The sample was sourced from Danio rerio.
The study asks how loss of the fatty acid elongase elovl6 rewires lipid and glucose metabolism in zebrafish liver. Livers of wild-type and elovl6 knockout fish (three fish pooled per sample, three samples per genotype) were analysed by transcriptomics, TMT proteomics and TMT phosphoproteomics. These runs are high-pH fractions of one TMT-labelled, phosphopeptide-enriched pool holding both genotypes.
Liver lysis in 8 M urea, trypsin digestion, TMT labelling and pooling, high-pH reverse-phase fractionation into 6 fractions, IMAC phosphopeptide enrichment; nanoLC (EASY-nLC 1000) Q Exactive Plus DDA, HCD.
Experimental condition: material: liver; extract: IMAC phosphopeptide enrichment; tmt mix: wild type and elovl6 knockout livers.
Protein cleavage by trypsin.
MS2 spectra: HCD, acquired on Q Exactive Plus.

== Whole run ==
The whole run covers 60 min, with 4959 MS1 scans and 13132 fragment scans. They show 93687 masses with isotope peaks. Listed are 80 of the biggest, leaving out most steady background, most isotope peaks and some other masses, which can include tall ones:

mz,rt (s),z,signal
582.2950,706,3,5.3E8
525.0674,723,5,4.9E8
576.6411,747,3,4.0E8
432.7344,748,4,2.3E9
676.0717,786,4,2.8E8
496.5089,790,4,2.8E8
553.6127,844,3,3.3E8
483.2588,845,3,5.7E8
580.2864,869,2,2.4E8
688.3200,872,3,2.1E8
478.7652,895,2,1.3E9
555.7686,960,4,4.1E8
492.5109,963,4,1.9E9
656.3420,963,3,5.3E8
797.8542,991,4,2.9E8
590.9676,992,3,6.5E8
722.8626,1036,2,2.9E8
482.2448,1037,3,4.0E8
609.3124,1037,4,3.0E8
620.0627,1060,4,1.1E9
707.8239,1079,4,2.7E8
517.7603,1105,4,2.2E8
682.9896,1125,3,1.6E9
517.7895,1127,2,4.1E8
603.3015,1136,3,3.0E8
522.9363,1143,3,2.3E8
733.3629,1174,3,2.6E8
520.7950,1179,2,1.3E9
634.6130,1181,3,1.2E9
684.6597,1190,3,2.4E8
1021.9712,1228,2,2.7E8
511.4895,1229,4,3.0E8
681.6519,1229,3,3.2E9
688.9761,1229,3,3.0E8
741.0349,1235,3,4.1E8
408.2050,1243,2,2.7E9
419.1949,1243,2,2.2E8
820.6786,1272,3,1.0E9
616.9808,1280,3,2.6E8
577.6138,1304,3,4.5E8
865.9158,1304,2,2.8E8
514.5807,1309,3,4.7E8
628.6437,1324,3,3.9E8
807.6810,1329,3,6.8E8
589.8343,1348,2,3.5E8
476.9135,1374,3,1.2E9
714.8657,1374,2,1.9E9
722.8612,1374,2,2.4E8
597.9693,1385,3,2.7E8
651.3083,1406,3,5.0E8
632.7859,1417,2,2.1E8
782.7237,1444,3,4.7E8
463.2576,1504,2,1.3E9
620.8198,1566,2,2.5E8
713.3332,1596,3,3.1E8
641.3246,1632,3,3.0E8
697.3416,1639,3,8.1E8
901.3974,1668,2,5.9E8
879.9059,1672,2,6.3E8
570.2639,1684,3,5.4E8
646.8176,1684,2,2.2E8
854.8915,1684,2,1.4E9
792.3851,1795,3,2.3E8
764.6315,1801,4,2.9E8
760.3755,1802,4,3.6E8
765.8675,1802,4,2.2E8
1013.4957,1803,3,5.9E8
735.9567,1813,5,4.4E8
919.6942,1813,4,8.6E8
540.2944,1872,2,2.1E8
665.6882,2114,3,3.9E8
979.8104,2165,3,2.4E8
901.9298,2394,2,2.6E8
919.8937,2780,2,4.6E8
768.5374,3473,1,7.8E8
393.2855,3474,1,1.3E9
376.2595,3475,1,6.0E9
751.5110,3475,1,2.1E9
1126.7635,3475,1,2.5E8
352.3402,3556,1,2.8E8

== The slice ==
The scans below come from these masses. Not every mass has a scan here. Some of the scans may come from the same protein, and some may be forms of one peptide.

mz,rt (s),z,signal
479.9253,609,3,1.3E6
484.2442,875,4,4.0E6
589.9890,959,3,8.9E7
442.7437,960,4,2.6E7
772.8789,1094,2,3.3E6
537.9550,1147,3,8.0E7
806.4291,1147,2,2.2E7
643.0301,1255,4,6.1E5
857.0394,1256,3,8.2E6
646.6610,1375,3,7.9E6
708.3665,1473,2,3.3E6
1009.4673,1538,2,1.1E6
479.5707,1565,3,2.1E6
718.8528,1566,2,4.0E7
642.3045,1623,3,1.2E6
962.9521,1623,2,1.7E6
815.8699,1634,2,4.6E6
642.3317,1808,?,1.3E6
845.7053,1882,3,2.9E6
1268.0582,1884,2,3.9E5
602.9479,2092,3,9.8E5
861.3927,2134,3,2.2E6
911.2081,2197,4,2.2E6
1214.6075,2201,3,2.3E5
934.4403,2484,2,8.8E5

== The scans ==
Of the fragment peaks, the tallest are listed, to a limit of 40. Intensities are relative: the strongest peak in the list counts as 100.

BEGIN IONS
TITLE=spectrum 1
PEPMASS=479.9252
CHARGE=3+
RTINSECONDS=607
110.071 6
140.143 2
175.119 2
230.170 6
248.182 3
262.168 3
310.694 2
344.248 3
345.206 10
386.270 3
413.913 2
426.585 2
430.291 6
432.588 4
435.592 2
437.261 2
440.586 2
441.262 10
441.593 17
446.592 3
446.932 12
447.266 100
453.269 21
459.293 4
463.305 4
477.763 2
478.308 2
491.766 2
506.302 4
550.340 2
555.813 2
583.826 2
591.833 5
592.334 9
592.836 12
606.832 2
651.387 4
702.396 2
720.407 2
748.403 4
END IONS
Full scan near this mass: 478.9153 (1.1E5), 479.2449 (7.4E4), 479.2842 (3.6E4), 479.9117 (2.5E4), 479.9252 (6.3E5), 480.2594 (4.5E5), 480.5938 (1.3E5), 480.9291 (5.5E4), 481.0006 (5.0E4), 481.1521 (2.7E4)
Peak labels:
mz,ion
447.266,parent-98^3
345.206,b4-98^2
110.071,immonium H
230.170,cleaved tag
506.302,b2-17
651.387,y4
463.305,y2
386.270,b1
262.168,b2^2
550.340,y3
310.694,b3^2
720.407,y5-98
477.763,y7-98^2
Peptide matches:
* [TMT6plex]-RHPS[Phospho]TSSK[TMT6plex] [99%]
Source protein: Sorbin and SH3 domain-containing protein 1 isoform X1 (sorbs1, A0AB32T8J5)

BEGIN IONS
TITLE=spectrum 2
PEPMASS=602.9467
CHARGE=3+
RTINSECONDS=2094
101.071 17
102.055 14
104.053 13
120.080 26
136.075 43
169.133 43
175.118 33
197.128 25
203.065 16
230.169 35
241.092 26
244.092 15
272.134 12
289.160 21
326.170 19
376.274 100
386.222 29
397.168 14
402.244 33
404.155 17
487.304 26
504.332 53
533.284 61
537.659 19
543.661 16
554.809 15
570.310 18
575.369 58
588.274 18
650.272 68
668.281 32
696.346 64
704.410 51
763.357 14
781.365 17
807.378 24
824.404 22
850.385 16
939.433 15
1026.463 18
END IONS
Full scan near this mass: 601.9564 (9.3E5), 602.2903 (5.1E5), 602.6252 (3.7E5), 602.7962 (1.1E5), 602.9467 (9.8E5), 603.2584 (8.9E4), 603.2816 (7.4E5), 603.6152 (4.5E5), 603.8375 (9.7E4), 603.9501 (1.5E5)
Peak labels:
mz,ion
650.272,b4-18
696.346,y5
533.284,y4
136.075,immonium Y
230.169,cleaved tag
402.244,y3
175.118,y1
668.281,b4
386.222,b2-98
807.378,y6-17
824.404,y6
289.160,y2
1026.463,y8
570.310,b4-98
101.071,immonium Q
781.365,b5
850.385,b6-18
203.065,int(SD)
244.092,int(DQ)
939.433,y7
763.357,b5-18
104.053,immonium M
272.134,y2-17
Peptide matches:
* [TMT6plex]-SS[Phospho]PSLSDQYMLNR [75%]
* [TMT6plex]-S[Phospho]SPSLSDQYMLNR [25%]
Localization is not certain.
Source protein: GRB10-interacting GYF protein 1 isoform X1 (gigyf1b, A0AC58GM99)

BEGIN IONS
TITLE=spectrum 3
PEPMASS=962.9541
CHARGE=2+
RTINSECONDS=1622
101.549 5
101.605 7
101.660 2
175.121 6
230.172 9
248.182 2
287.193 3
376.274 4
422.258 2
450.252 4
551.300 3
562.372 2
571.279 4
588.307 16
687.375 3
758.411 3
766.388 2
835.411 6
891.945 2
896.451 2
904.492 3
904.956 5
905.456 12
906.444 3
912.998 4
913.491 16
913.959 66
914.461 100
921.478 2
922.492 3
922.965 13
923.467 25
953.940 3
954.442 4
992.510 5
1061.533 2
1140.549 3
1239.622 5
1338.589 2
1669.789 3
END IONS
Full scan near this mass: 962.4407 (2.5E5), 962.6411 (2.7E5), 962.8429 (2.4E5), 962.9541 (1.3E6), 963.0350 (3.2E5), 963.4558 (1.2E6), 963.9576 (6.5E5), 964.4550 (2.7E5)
Peak labels:
mz,ion
914.461,parent-98^2+i
913.959,parent-98^2
588.307,y6
835.411,b6-98
175.121,y1
1239.622,b10-98
992.510,y10
571.279,y6-17
954.442,parent-17^2
450.252,b2
551.300,b3
687.375,y7
1140.549,b9-98
758.411,y8
906.444,b7-98
287.193,b1
953.940,parent-18^2
1061.533,y11-98
921.478,y9
766.388,b5
422.258,a2
Peptide matches:
* [TMT6plex]-GYTSQS[Phospho]AYAVPAGSTR [98%]
Source protein: Keratin 4 (krt4, F1QK60) (or a close relative)

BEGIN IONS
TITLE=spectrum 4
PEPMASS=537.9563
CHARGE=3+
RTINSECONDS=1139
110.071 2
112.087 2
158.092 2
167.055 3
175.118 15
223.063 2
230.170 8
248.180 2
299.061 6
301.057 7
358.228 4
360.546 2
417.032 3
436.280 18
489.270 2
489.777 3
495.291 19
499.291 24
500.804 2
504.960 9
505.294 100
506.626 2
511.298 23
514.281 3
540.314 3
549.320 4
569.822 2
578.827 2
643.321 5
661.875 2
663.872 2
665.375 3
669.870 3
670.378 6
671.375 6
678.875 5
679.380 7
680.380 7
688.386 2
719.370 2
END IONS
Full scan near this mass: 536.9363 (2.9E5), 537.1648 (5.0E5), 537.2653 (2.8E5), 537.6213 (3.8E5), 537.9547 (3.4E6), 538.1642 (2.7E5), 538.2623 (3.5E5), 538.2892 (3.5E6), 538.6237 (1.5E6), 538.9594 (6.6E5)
Peak labels:
mz,ion
505.294,parent-98^3
436.280,y5^2
175.118,y1
230.170,cleaved tag
670.378,b8-98^2
643.321,b4-98
549.320,b6-98^2
358.228,b1
514.281,b3-98
500.804,y6^2
112.087,immonium R-17
719.370,b8^2
578.827,y8-98^2
158.092,y1-17
Peptide matches:
* [TMT6plex]-QSS[Phospho]EPK[TMT6plex]LER [60%]
* [TMT6plex]-QS[Phospho]SEPK[TMT6plex]LER [40%]
Localization is not certain.
Source protein: Transcription elongation factor A protein 3 isoform X1 (tcea3, A0A8M2B4P3)

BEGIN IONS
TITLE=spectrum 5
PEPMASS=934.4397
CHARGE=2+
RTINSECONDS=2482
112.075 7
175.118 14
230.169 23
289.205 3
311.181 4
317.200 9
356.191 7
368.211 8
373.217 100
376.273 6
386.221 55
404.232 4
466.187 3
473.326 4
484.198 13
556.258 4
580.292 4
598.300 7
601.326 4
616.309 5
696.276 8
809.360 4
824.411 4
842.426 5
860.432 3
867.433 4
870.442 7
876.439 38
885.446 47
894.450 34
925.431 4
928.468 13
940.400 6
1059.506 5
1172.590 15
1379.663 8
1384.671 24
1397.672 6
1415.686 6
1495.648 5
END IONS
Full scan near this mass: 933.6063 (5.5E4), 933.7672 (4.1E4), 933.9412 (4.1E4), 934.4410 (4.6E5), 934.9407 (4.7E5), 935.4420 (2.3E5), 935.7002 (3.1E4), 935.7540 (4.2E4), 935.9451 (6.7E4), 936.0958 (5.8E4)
Peak labels:
mz,ion
373.217,y3
386.221,b2-98
885.446,parent-98^2
1384.671,y12
230.169,cleaved tag
1172.590,y10
175.118,y1
928.468,y8
484.198,b2
317.200,b1
696.276,b4
356.191,y3-17
598.300,b4-98
940.400,b6
1397.672,b11-98
1059.506,y9
1495.648,b11
842.426,b6-98
925.431,parent-18^2
601.326,y5
809.360,b5
556.258,int(PTELD)
466.187,b2-18
289.205,a1
Peptide matches:
* [TMT6plex]-SS[Phospho]PDLMPTELDPTR [99%]
Source protein: Sorbin and SH3 domain-containing protein 1 isoform X1 (sorbs1, A0AB32T8J5)

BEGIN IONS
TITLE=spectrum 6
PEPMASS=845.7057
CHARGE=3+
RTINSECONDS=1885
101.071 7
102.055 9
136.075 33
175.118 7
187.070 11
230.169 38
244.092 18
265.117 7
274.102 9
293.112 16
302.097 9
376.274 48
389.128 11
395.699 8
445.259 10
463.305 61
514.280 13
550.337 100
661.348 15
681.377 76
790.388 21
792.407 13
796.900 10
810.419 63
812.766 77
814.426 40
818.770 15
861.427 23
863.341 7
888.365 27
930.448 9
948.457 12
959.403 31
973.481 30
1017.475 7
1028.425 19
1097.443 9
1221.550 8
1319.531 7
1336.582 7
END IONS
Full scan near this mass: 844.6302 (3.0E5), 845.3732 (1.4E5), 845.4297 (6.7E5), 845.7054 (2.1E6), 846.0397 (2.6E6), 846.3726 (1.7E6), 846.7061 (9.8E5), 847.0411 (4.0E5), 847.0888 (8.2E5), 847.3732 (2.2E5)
Peak labels:
mz,ion
550.337,y3
681.377,y4
810.419,y5
463.305,y2
376.274,y1
230.169,cleaved tag
136.075,immonium Y
959.403,b6
973.481,y6
888.365,b5
861.427,b6-98
790.388,b5-98
1028.425,b7-18
244.092,int(DQ)
293.112,int(YE)
661.348,b4-98
792.407,y5-18
514.280,b3-98
948.457,b7-98
389.128,int(SGED)
187.070,int(GE)
445.259,b2
274.102,int(SGE)
102.055,immonium E
302.097,int(GED)
1221.550,b10-98
1319.531,b10
265.117,int(YE-28)
1336.582,b11-98
101.071,immonium Q
Peptide matches:
* [TMT6plex]-SQS[Phospho]FEASSGEDQYEMSSK[TMT6plex] [95%]
Source protein: La-related protein 7 (larp7, E7F7F2)

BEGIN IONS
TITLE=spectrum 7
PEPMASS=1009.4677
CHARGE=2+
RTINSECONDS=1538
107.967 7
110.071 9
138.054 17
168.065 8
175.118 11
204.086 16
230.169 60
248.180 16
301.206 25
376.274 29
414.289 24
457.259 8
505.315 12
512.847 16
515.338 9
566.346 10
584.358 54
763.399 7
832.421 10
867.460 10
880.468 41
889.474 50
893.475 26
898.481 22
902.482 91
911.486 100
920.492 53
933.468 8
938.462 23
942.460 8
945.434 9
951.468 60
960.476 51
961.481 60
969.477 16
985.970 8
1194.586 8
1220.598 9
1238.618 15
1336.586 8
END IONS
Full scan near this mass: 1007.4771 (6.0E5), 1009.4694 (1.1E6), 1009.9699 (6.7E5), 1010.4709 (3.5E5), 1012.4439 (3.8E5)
Peak labels:
mz,ion
230.169,cleaved tag
584.358,b4-98
960.476,parent-98^2
376.274,y1
301.206,b1
414.289,b2
969.477,b7-18
1238.618,y9-98
505.315,y2
832.421,y5-98
515.338,b3
110.071,immonium H
933.468,y6-98
1336.586,y9
763.399,y4
Peptide matches:
* [TMT6plex]-ALTS[Phospho]PHATS[Phospho]EEEK[TMT6plex] [90%]
* [TMT6plex]-ALTS[Phospho]PHAT[Phospho]SEEEK[TMT6plex] [5%]
Localization is not certain.
Source protein: Apoptotic chromatin condensation inducer 1b (acin1b, F1Q511)

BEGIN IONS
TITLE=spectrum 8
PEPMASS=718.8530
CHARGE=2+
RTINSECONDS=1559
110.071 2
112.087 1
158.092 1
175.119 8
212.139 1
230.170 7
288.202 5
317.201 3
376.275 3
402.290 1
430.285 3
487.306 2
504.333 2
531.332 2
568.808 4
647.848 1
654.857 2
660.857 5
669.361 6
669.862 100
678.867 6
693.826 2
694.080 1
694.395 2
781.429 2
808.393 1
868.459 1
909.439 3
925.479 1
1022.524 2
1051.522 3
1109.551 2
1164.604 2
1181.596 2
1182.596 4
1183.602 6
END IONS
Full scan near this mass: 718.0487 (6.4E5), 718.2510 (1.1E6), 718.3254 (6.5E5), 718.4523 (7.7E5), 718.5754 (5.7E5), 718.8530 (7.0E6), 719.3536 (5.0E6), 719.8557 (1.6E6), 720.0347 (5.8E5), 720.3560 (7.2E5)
Peak labels:
mz,ion
669.862,parent-98^2
175.119,y1
230.170,cleaved tag
288.202,y2
317.201,b1
909.439,y9-98
1051.522,b9-98
430.285,b2
531.332,b3
1022.524,y10-98
1164.604,b10-98
694.395,b4
781.429,b5
808.393,y8-98
868.459,b6
925.479,b7
402.290,a2
158.092,y1-17
112.087,immonium R-17
Peptide matches:
* [TMT6plex]-SITYSSGGS[Phospho]IR [99%]
Source protein: Keratin 4 (krt4, F1QK60) (or a close relative)

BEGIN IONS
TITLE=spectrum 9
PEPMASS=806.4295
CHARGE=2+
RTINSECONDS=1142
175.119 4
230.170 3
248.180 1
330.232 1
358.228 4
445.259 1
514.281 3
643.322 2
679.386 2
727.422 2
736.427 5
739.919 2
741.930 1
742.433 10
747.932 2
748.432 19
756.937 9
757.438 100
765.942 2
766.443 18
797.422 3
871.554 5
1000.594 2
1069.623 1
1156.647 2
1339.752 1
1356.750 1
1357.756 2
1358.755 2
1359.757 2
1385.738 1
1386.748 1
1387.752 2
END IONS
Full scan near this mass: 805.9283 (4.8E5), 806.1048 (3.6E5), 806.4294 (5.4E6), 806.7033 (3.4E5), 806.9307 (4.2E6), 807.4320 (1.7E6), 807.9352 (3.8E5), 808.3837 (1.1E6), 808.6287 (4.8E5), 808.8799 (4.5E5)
Peak labels:
mz,ion
757.438,parent-98^2
871.554,y5
175.119,y1
358.228,b1
230.170,cleaved tag
514.281,b3-98
797.422,parent-18^2
1000.594,y6
643.322,b4-98
1156.647,y8-98
330.232,a1
445.259,b2
1339.752,b8-98
1069.623,y7-98
Peptide matches:
* [TMT6plex]-QSS[Phospho]EPK[TMT6plex]LER [98%]
Source protein: Transcription elongation factor A protein 3 isoform X1 (tcea3, A0A8M2B4P3)

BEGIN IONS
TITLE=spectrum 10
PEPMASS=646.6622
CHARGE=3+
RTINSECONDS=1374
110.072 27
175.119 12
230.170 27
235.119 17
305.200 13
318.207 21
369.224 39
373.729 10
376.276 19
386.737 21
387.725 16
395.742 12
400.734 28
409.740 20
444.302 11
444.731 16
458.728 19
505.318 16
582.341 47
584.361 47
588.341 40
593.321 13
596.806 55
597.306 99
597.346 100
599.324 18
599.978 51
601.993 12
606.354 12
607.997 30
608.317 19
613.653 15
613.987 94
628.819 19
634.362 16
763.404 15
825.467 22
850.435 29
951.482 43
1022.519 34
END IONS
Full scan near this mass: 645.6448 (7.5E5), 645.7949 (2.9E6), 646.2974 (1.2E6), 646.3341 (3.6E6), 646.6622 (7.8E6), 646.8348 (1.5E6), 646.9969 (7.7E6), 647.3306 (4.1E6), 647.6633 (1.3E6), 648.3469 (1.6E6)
Relative to scan 7, the neutral mass is about 79.96 Da lighter. The peaks in common include that scan's y1, y2 and y4.
Peak labels:
mz,ion
584.361,b4-98
951.482,y6
1022.519,y7
850.435,y5
230.170,cleaved tag
110.072,immonium H
409.740,b6-98^2
458.728,b6^2
628.819,y9^2
376.276,y1
505.318,y2
634.362,y3
763.404,y4
Peptide matches:
* [TMT6plex]-ALTS[Phospho]PHATSEEEK[TMT6plex] [90%]
* [TMT6plex]-ALT[Phospho]SPHATSEEEK[TMT6plex] [10%]
Localization is not certain.
Source protein: Apoptotic chromatin condensation inducer 1b (acin1b, F1Q511)

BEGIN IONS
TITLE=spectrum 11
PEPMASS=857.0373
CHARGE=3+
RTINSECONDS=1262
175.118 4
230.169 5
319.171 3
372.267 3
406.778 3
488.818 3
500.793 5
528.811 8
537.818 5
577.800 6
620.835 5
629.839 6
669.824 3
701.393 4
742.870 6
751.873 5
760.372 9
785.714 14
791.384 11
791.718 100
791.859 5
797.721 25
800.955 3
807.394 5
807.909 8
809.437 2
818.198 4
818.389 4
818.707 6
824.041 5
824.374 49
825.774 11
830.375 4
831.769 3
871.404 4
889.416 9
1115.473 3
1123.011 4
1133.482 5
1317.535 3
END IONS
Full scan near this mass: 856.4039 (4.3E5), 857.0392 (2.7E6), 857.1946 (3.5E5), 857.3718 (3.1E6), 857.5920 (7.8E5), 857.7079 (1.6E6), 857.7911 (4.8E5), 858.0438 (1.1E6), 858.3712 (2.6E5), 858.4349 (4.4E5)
Peak labels:
mz,ion
824.374,parent-98^3
889.416,y8
760.372,y7
528.811,b5-98^2
577.800,b5^2
230.169,cleaved tag
791.859,b9-98^2
1133.482,y10
175.118,y1
871.404,y8-18
1115.473,y10-18
669.824,b7-98^2
372.267,b2^2
1317.535,y12-98
406.778,b3-98^2
319.171,y3
Peptide matches:
* [TMT6plex]-K[TMT6plex]RS[Phospho]EDS[Phospho]DEDEPC[Carbamidomethyl]AISGR [99%]
Source protein: Rho GTPase-activating protein 7 isoform X1 (dlc1, A0AC58JHT8)

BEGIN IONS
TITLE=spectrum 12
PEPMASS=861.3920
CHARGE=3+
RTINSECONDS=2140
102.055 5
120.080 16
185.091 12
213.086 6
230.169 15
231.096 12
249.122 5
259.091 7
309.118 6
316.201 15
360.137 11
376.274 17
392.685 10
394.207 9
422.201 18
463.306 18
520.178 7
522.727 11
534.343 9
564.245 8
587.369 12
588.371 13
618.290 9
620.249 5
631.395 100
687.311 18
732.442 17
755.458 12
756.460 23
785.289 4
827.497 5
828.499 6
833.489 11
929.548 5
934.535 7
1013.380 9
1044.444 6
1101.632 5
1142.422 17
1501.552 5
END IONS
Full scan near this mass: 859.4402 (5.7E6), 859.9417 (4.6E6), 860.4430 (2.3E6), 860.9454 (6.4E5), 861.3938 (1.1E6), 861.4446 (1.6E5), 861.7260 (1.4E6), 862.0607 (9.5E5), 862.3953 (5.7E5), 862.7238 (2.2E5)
Peak labels:
mz,ion
631.395,y4
687.311,b5-98
463.306,y2
1142.422,b8
732.442,y5
376.274,y1
120.080,immonium F
230.169,cleaved tag
316.201,y4^2
231.096,int(ET)
360.137,int(ETE)
833.489,y6
618.290,b4
534.343,y3
1013.380,b7
259.091,int(EE)
934.535,y7
213.086,int(ET-18)
1044.444,b8-98
249.122,int(FT)
102.055,immonium E
1501.552,b11
785.289,b5
Peptide matches:
* [TMT6plex]-GSEDS[Phospho]PMETEEFTTTPASK[TMT6plex] [99%]
Source protein: Apoptotic chromatin condensation inducer 1b (acin1b, F1Q511)

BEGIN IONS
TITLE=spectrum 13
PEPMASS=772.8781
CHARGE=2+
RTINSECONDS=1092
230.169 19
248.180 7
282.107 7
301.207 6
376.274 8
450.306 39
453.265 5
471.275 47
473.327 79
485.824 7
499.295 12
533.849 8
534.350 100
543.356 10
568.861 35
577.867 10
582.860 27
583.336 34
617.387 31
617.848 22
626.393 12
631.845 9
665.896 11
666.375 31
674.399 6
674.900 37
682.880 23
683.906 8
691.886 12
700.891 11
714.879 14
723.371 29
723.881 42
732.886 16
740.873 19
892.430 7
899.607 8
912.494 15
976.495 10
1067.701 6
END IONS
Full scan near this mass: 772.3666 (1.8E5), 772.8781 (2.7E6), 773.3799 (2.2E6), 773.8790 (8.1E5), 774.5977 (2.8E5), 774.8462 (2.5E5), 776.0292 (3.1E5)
Peak labels:
mz,ion
473.327,y2
471.275,b3-98
723.881,parent-98^2
230.169,cleaved tag
740.873,parent-64^2
912.494,y7-64
976.495,y7
376.274,y1
301.207,b1
Peptide matches:
* [TMT6plex]-AST[Phospho]PM[Oxidation]GSDPK[TMT6plex] [40%]
* [TMT6plex]-AS[Phospho]TPM[Oxidation]GSDPK[TMT6plex] [10%]
Localization is not certain.
Source protein: Nuclear receptor coactivator 3 (ncoa3, A0A8M9QDK0), if the peptide is right

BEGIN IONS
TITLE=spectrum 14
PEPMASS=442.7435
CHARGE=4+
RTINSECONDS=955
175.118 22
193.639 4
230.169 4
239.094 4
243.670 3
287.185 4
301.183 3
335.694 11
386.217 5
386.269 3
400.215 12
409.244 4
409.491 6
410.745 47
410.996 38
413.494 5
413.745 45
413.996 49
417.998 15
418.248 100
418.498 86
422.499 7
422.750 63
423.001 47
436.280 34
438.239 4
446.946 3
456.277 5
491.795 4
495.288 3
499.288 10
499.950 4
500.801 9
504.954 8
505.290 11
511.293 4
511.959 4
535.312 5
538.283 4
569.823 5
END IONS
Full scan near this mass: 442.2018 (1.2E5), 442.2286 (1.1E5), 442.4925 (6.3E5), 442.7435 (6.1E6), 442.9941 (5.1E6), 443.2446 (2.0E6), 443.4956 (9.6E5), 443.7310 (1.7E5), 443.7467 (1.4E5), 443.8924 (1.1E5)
Peak labels:
mz,ion
418.248,parent-98^4
418.498,parent-98^4+i
436.280,y5^2
175.118,y1
400.215,y3-17
335.694,b4-98^2
500.801,y6^2
535.312,y7-98^2
230.169,cleaved tag
193.639,b1^2
438.239,parent-18^4
491.795,y6-18^2
386.269,b1
301.183,b3^2
Peptide matches:
* [TMT6plex]-RQSS[Phospho]EPK[TMT6plex]LER [95%]
Source protein: Transcription elongation factor A protein 3 isoform X1 (tcea3, A0A8M2B4P3)

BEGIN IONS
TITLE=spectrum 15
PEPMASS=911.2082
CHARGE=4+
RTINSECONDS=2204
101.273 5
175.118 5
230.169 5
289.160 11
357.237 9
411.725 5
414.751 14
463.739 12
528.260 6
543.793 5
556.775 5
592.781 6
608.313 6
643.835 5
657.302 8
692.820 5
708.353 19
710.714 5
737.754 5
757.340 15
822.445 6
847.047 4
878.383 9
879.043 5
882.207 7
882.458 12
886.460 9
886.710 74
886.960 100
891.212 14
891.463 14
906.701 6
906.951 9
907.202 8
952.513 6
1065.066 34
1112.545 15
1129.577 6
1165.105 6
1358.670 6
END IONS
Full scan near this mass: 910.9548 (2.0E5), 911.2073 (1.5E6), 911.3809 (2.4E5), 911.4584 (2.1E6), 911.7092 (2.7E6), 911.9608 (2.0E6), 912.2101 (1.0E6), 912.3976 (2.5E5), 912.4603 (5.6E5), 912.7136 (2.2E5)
Peak labels:
mz,ion
886.960,parent-98^4+i
886.710,parent-98^4
1065.066,y19^2
708.353,b9-98^2
757.340,b9^2
414.751,b4-98^2
463.739,b4^2
289.160,y2
906.951,parent-17^4
357.237,b3-98^2
657.302,b7^2
907.202,parent-17^4+i
906.701,parent-18^4
608.313,b7-98^2
528.260,b5^2
592.781,b6^2
1358.670,y24^2
1165.105,y21^2
822.445,y7
952.513,y17^2
692.820,b8^2
643.835,b8-98^2
230.169,cleaved tag
543.793,b6-98^2
175.118,y1
411.725,y7^2
Peptide matches:
* [TMT6plex]-K[TMT6plex]GS[Phospho]DEEEAEPQAVSTIRPEEVPPIPENR [90%]
Source protein: peptidylprolyl isomerase (ppig, Q7ZYY1)

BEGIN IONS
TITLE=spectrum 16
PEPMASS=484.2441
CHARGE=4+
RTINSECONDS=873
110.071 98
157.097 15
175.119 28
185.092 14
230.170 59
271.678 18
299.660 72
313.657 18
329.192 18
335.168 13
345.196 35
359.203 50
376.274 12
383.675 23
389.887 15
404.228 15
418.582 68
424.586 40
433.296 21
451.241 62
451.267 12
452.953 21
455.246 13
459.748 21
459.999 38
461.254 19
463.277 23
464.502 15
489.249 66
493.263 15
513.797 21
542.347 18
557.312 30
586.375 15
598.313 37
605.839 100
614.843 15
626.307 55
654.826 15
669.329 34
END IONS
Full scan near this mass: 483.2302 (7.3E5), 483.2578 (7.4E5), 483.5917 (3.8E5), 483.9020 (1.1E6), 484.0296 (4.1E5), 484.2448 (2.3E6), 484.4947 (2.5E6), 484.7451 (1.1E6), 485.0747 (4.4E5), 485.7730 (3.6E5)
Peak labels:
mz,ion
605.839,y10-98^2
110.071,immonium H
489.249,b3
230.170,cleaved tag
626.307,b4
359.203,y3
459.999,parent-98^4+i
598.313,a4
345.196,b1
669.329,y7-98
557.312,y9-98^2
175.119,y1
459.748,parent-98^4
513.797,y8-98^2
461.254,a3
542.347,int(PSK[TMT6plex])
313.657,b4^2
157.097,int(PS-28)
389.887,b7^3
654.826,y10^2
185.092,int(PS)
335.168,y7-98^2
Peptide matches:
* [TMT6plex]-N[Deamidated]GSHPSK[TMT6plex]PS[Phospho]GSPSR [80%]
Source protein: Transcription elongation factor A protein 3 isoform X1 (tcea3, A0A8M2B4P3), if the peptide is right

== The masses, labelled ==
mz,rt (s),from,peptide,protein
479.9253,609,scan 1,[TMT6plex]-RHPS[Phospho]TSSK[TMT6plex],sorbs1
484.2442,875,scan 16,[TMT6plex]-N[Deamidated]GSHPSK[TMT6plex]PS[Phospho]GSPSR (uncertain),"tcea3, if the peptide is right"
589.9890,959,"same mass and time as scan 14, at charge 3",[TMT6plex]-RQSS[Phospho]EPK[TMT6plex]LER,tcea3
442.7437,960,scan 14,[TMT6plex]-RQSS[Phospho]EPK[TMT6plex]LER,tcea3
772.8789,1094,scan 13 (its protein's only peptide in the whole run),[TMT6plex]-AST[Phospho]PM[Oxidation]GSDPK[TMT6plex] (only a guess),"ncoa3, if the peptide is right (rests on one peptide)"
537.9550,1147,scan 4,[TMT6plex]-QSS[Phospho]EPK[TMT6plex]LER (site uncertain),tcea3
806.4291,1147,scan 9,[TMT6plex]-QSS[Phospho]EPK[TMT6plex]LER,tcea3
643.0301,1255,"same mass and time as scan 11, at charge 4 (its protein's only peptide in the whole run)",[TMT6plex]-K[TMT6plex]RS[Phospho]EDS[Phospho]DEDEPC[Carbamidomethyl]AISGR,dlc1 (rests on one peptide)
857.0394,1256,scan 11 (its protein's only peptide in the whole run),[TMT6plex]-K[TMT6plex]RS[Phospho]EDS[Phospho]DEDEPC[Carbamidomethyl]AISGR,dlc1 (rests on one peptide)
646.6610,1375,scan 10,[TMT6plex]-ALTS[Phospho]PHATSEEEK[TMT6plex] (site uncertain),acin1b
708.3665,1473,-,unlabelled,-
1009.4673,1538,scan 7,[TMT6plex]-ALTS[Phospho]PHATS[Phospho]EEEK[TMT6plex] (site uncertain),acin1b
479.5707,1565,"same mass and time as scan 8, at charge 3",[TMT6plex]-SITYSSGGS[Phospho]IR,krt4 (or a close relative)
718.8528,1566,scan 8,[TMT6plex]-SITYSSGGS[Phospho]IR,krt4 (or a close relative)
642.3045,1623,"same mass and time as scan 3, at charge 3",[TMT6plex]-GYTSQS[Phospho]AYAVPAGSTR,krt4 (or a close relative)
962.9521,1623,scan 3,[TMT6plex]-GYTSQS[Phospho]AYAVPAGSTR,krt4 (or a close relative)
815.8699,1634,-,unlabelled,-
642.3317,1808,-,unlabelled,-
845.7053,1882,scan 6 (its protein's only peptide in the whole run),[TMT6plex]-SQS[Phospho]FEASSGEDQYEMSSK[TMT6plex],larp7 (rests on one peptide)
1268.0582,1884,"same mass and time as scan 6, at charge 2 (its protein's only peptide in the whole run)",[TMT6plex]-SQS[Phospho]FEASSGEDQYEMSSK[TMT6plex],larp7 (rests on one peptide)
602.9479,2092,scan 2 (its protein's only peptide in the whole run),[TMT6plex]-SS[Phospho]PSLSDQYMLNR (site uncertain),gigyf1b (rests on one peptide)
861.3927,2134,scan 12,[TMT6plex]-GSEDS[Phospho]PMETEEFTTTPASK[TMT6plex],acin1b
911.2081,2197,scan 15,[TMT6plex]-K[TMT6plex]GS[Phospho]DEEEAEPQAVSTIRPEEVPPIPENR,ppig
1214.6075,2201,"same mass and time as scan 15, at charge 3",[TMT6plex]-K[TMT6plex]GS[Phospho]DEEEAEPQAVSTIRPEEVPPIPENR,ppig
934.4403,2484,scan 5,[TMT6plex]-SS[Phospho]PDLMPTELDPTR,sorbs1

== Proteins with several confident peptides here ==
- Scans 1 and 5: 2 peptides of Sorbin and SH3 domain-containing protein 1 isoform X1 (sorbs1, A0AB32T8J5). These scans cover residues 68-81 and 477-484 of its 1502 residues.
- Scans 3 and 8: 2 peptides of Keratin 4 (krt4, F1QK60). These scans cover residues 5-15 and 17-32 of its 497 residues.
- Scans 4, 9 and 14: 2 peptides of Transcription elongation factor A protein 3 isoform X1 (tcea3, A0A8M2B4P3). These scans cover residues 555-564 of its 783 residues. Scan 16 may belong here too.
- Scans 7, 10 and 12: 2 peptides of Apoptotic chromatin condensation inducer 1b (acin1b, F1Q511). These scans cover residues 528-546 and 574-586 of its 1259 residues.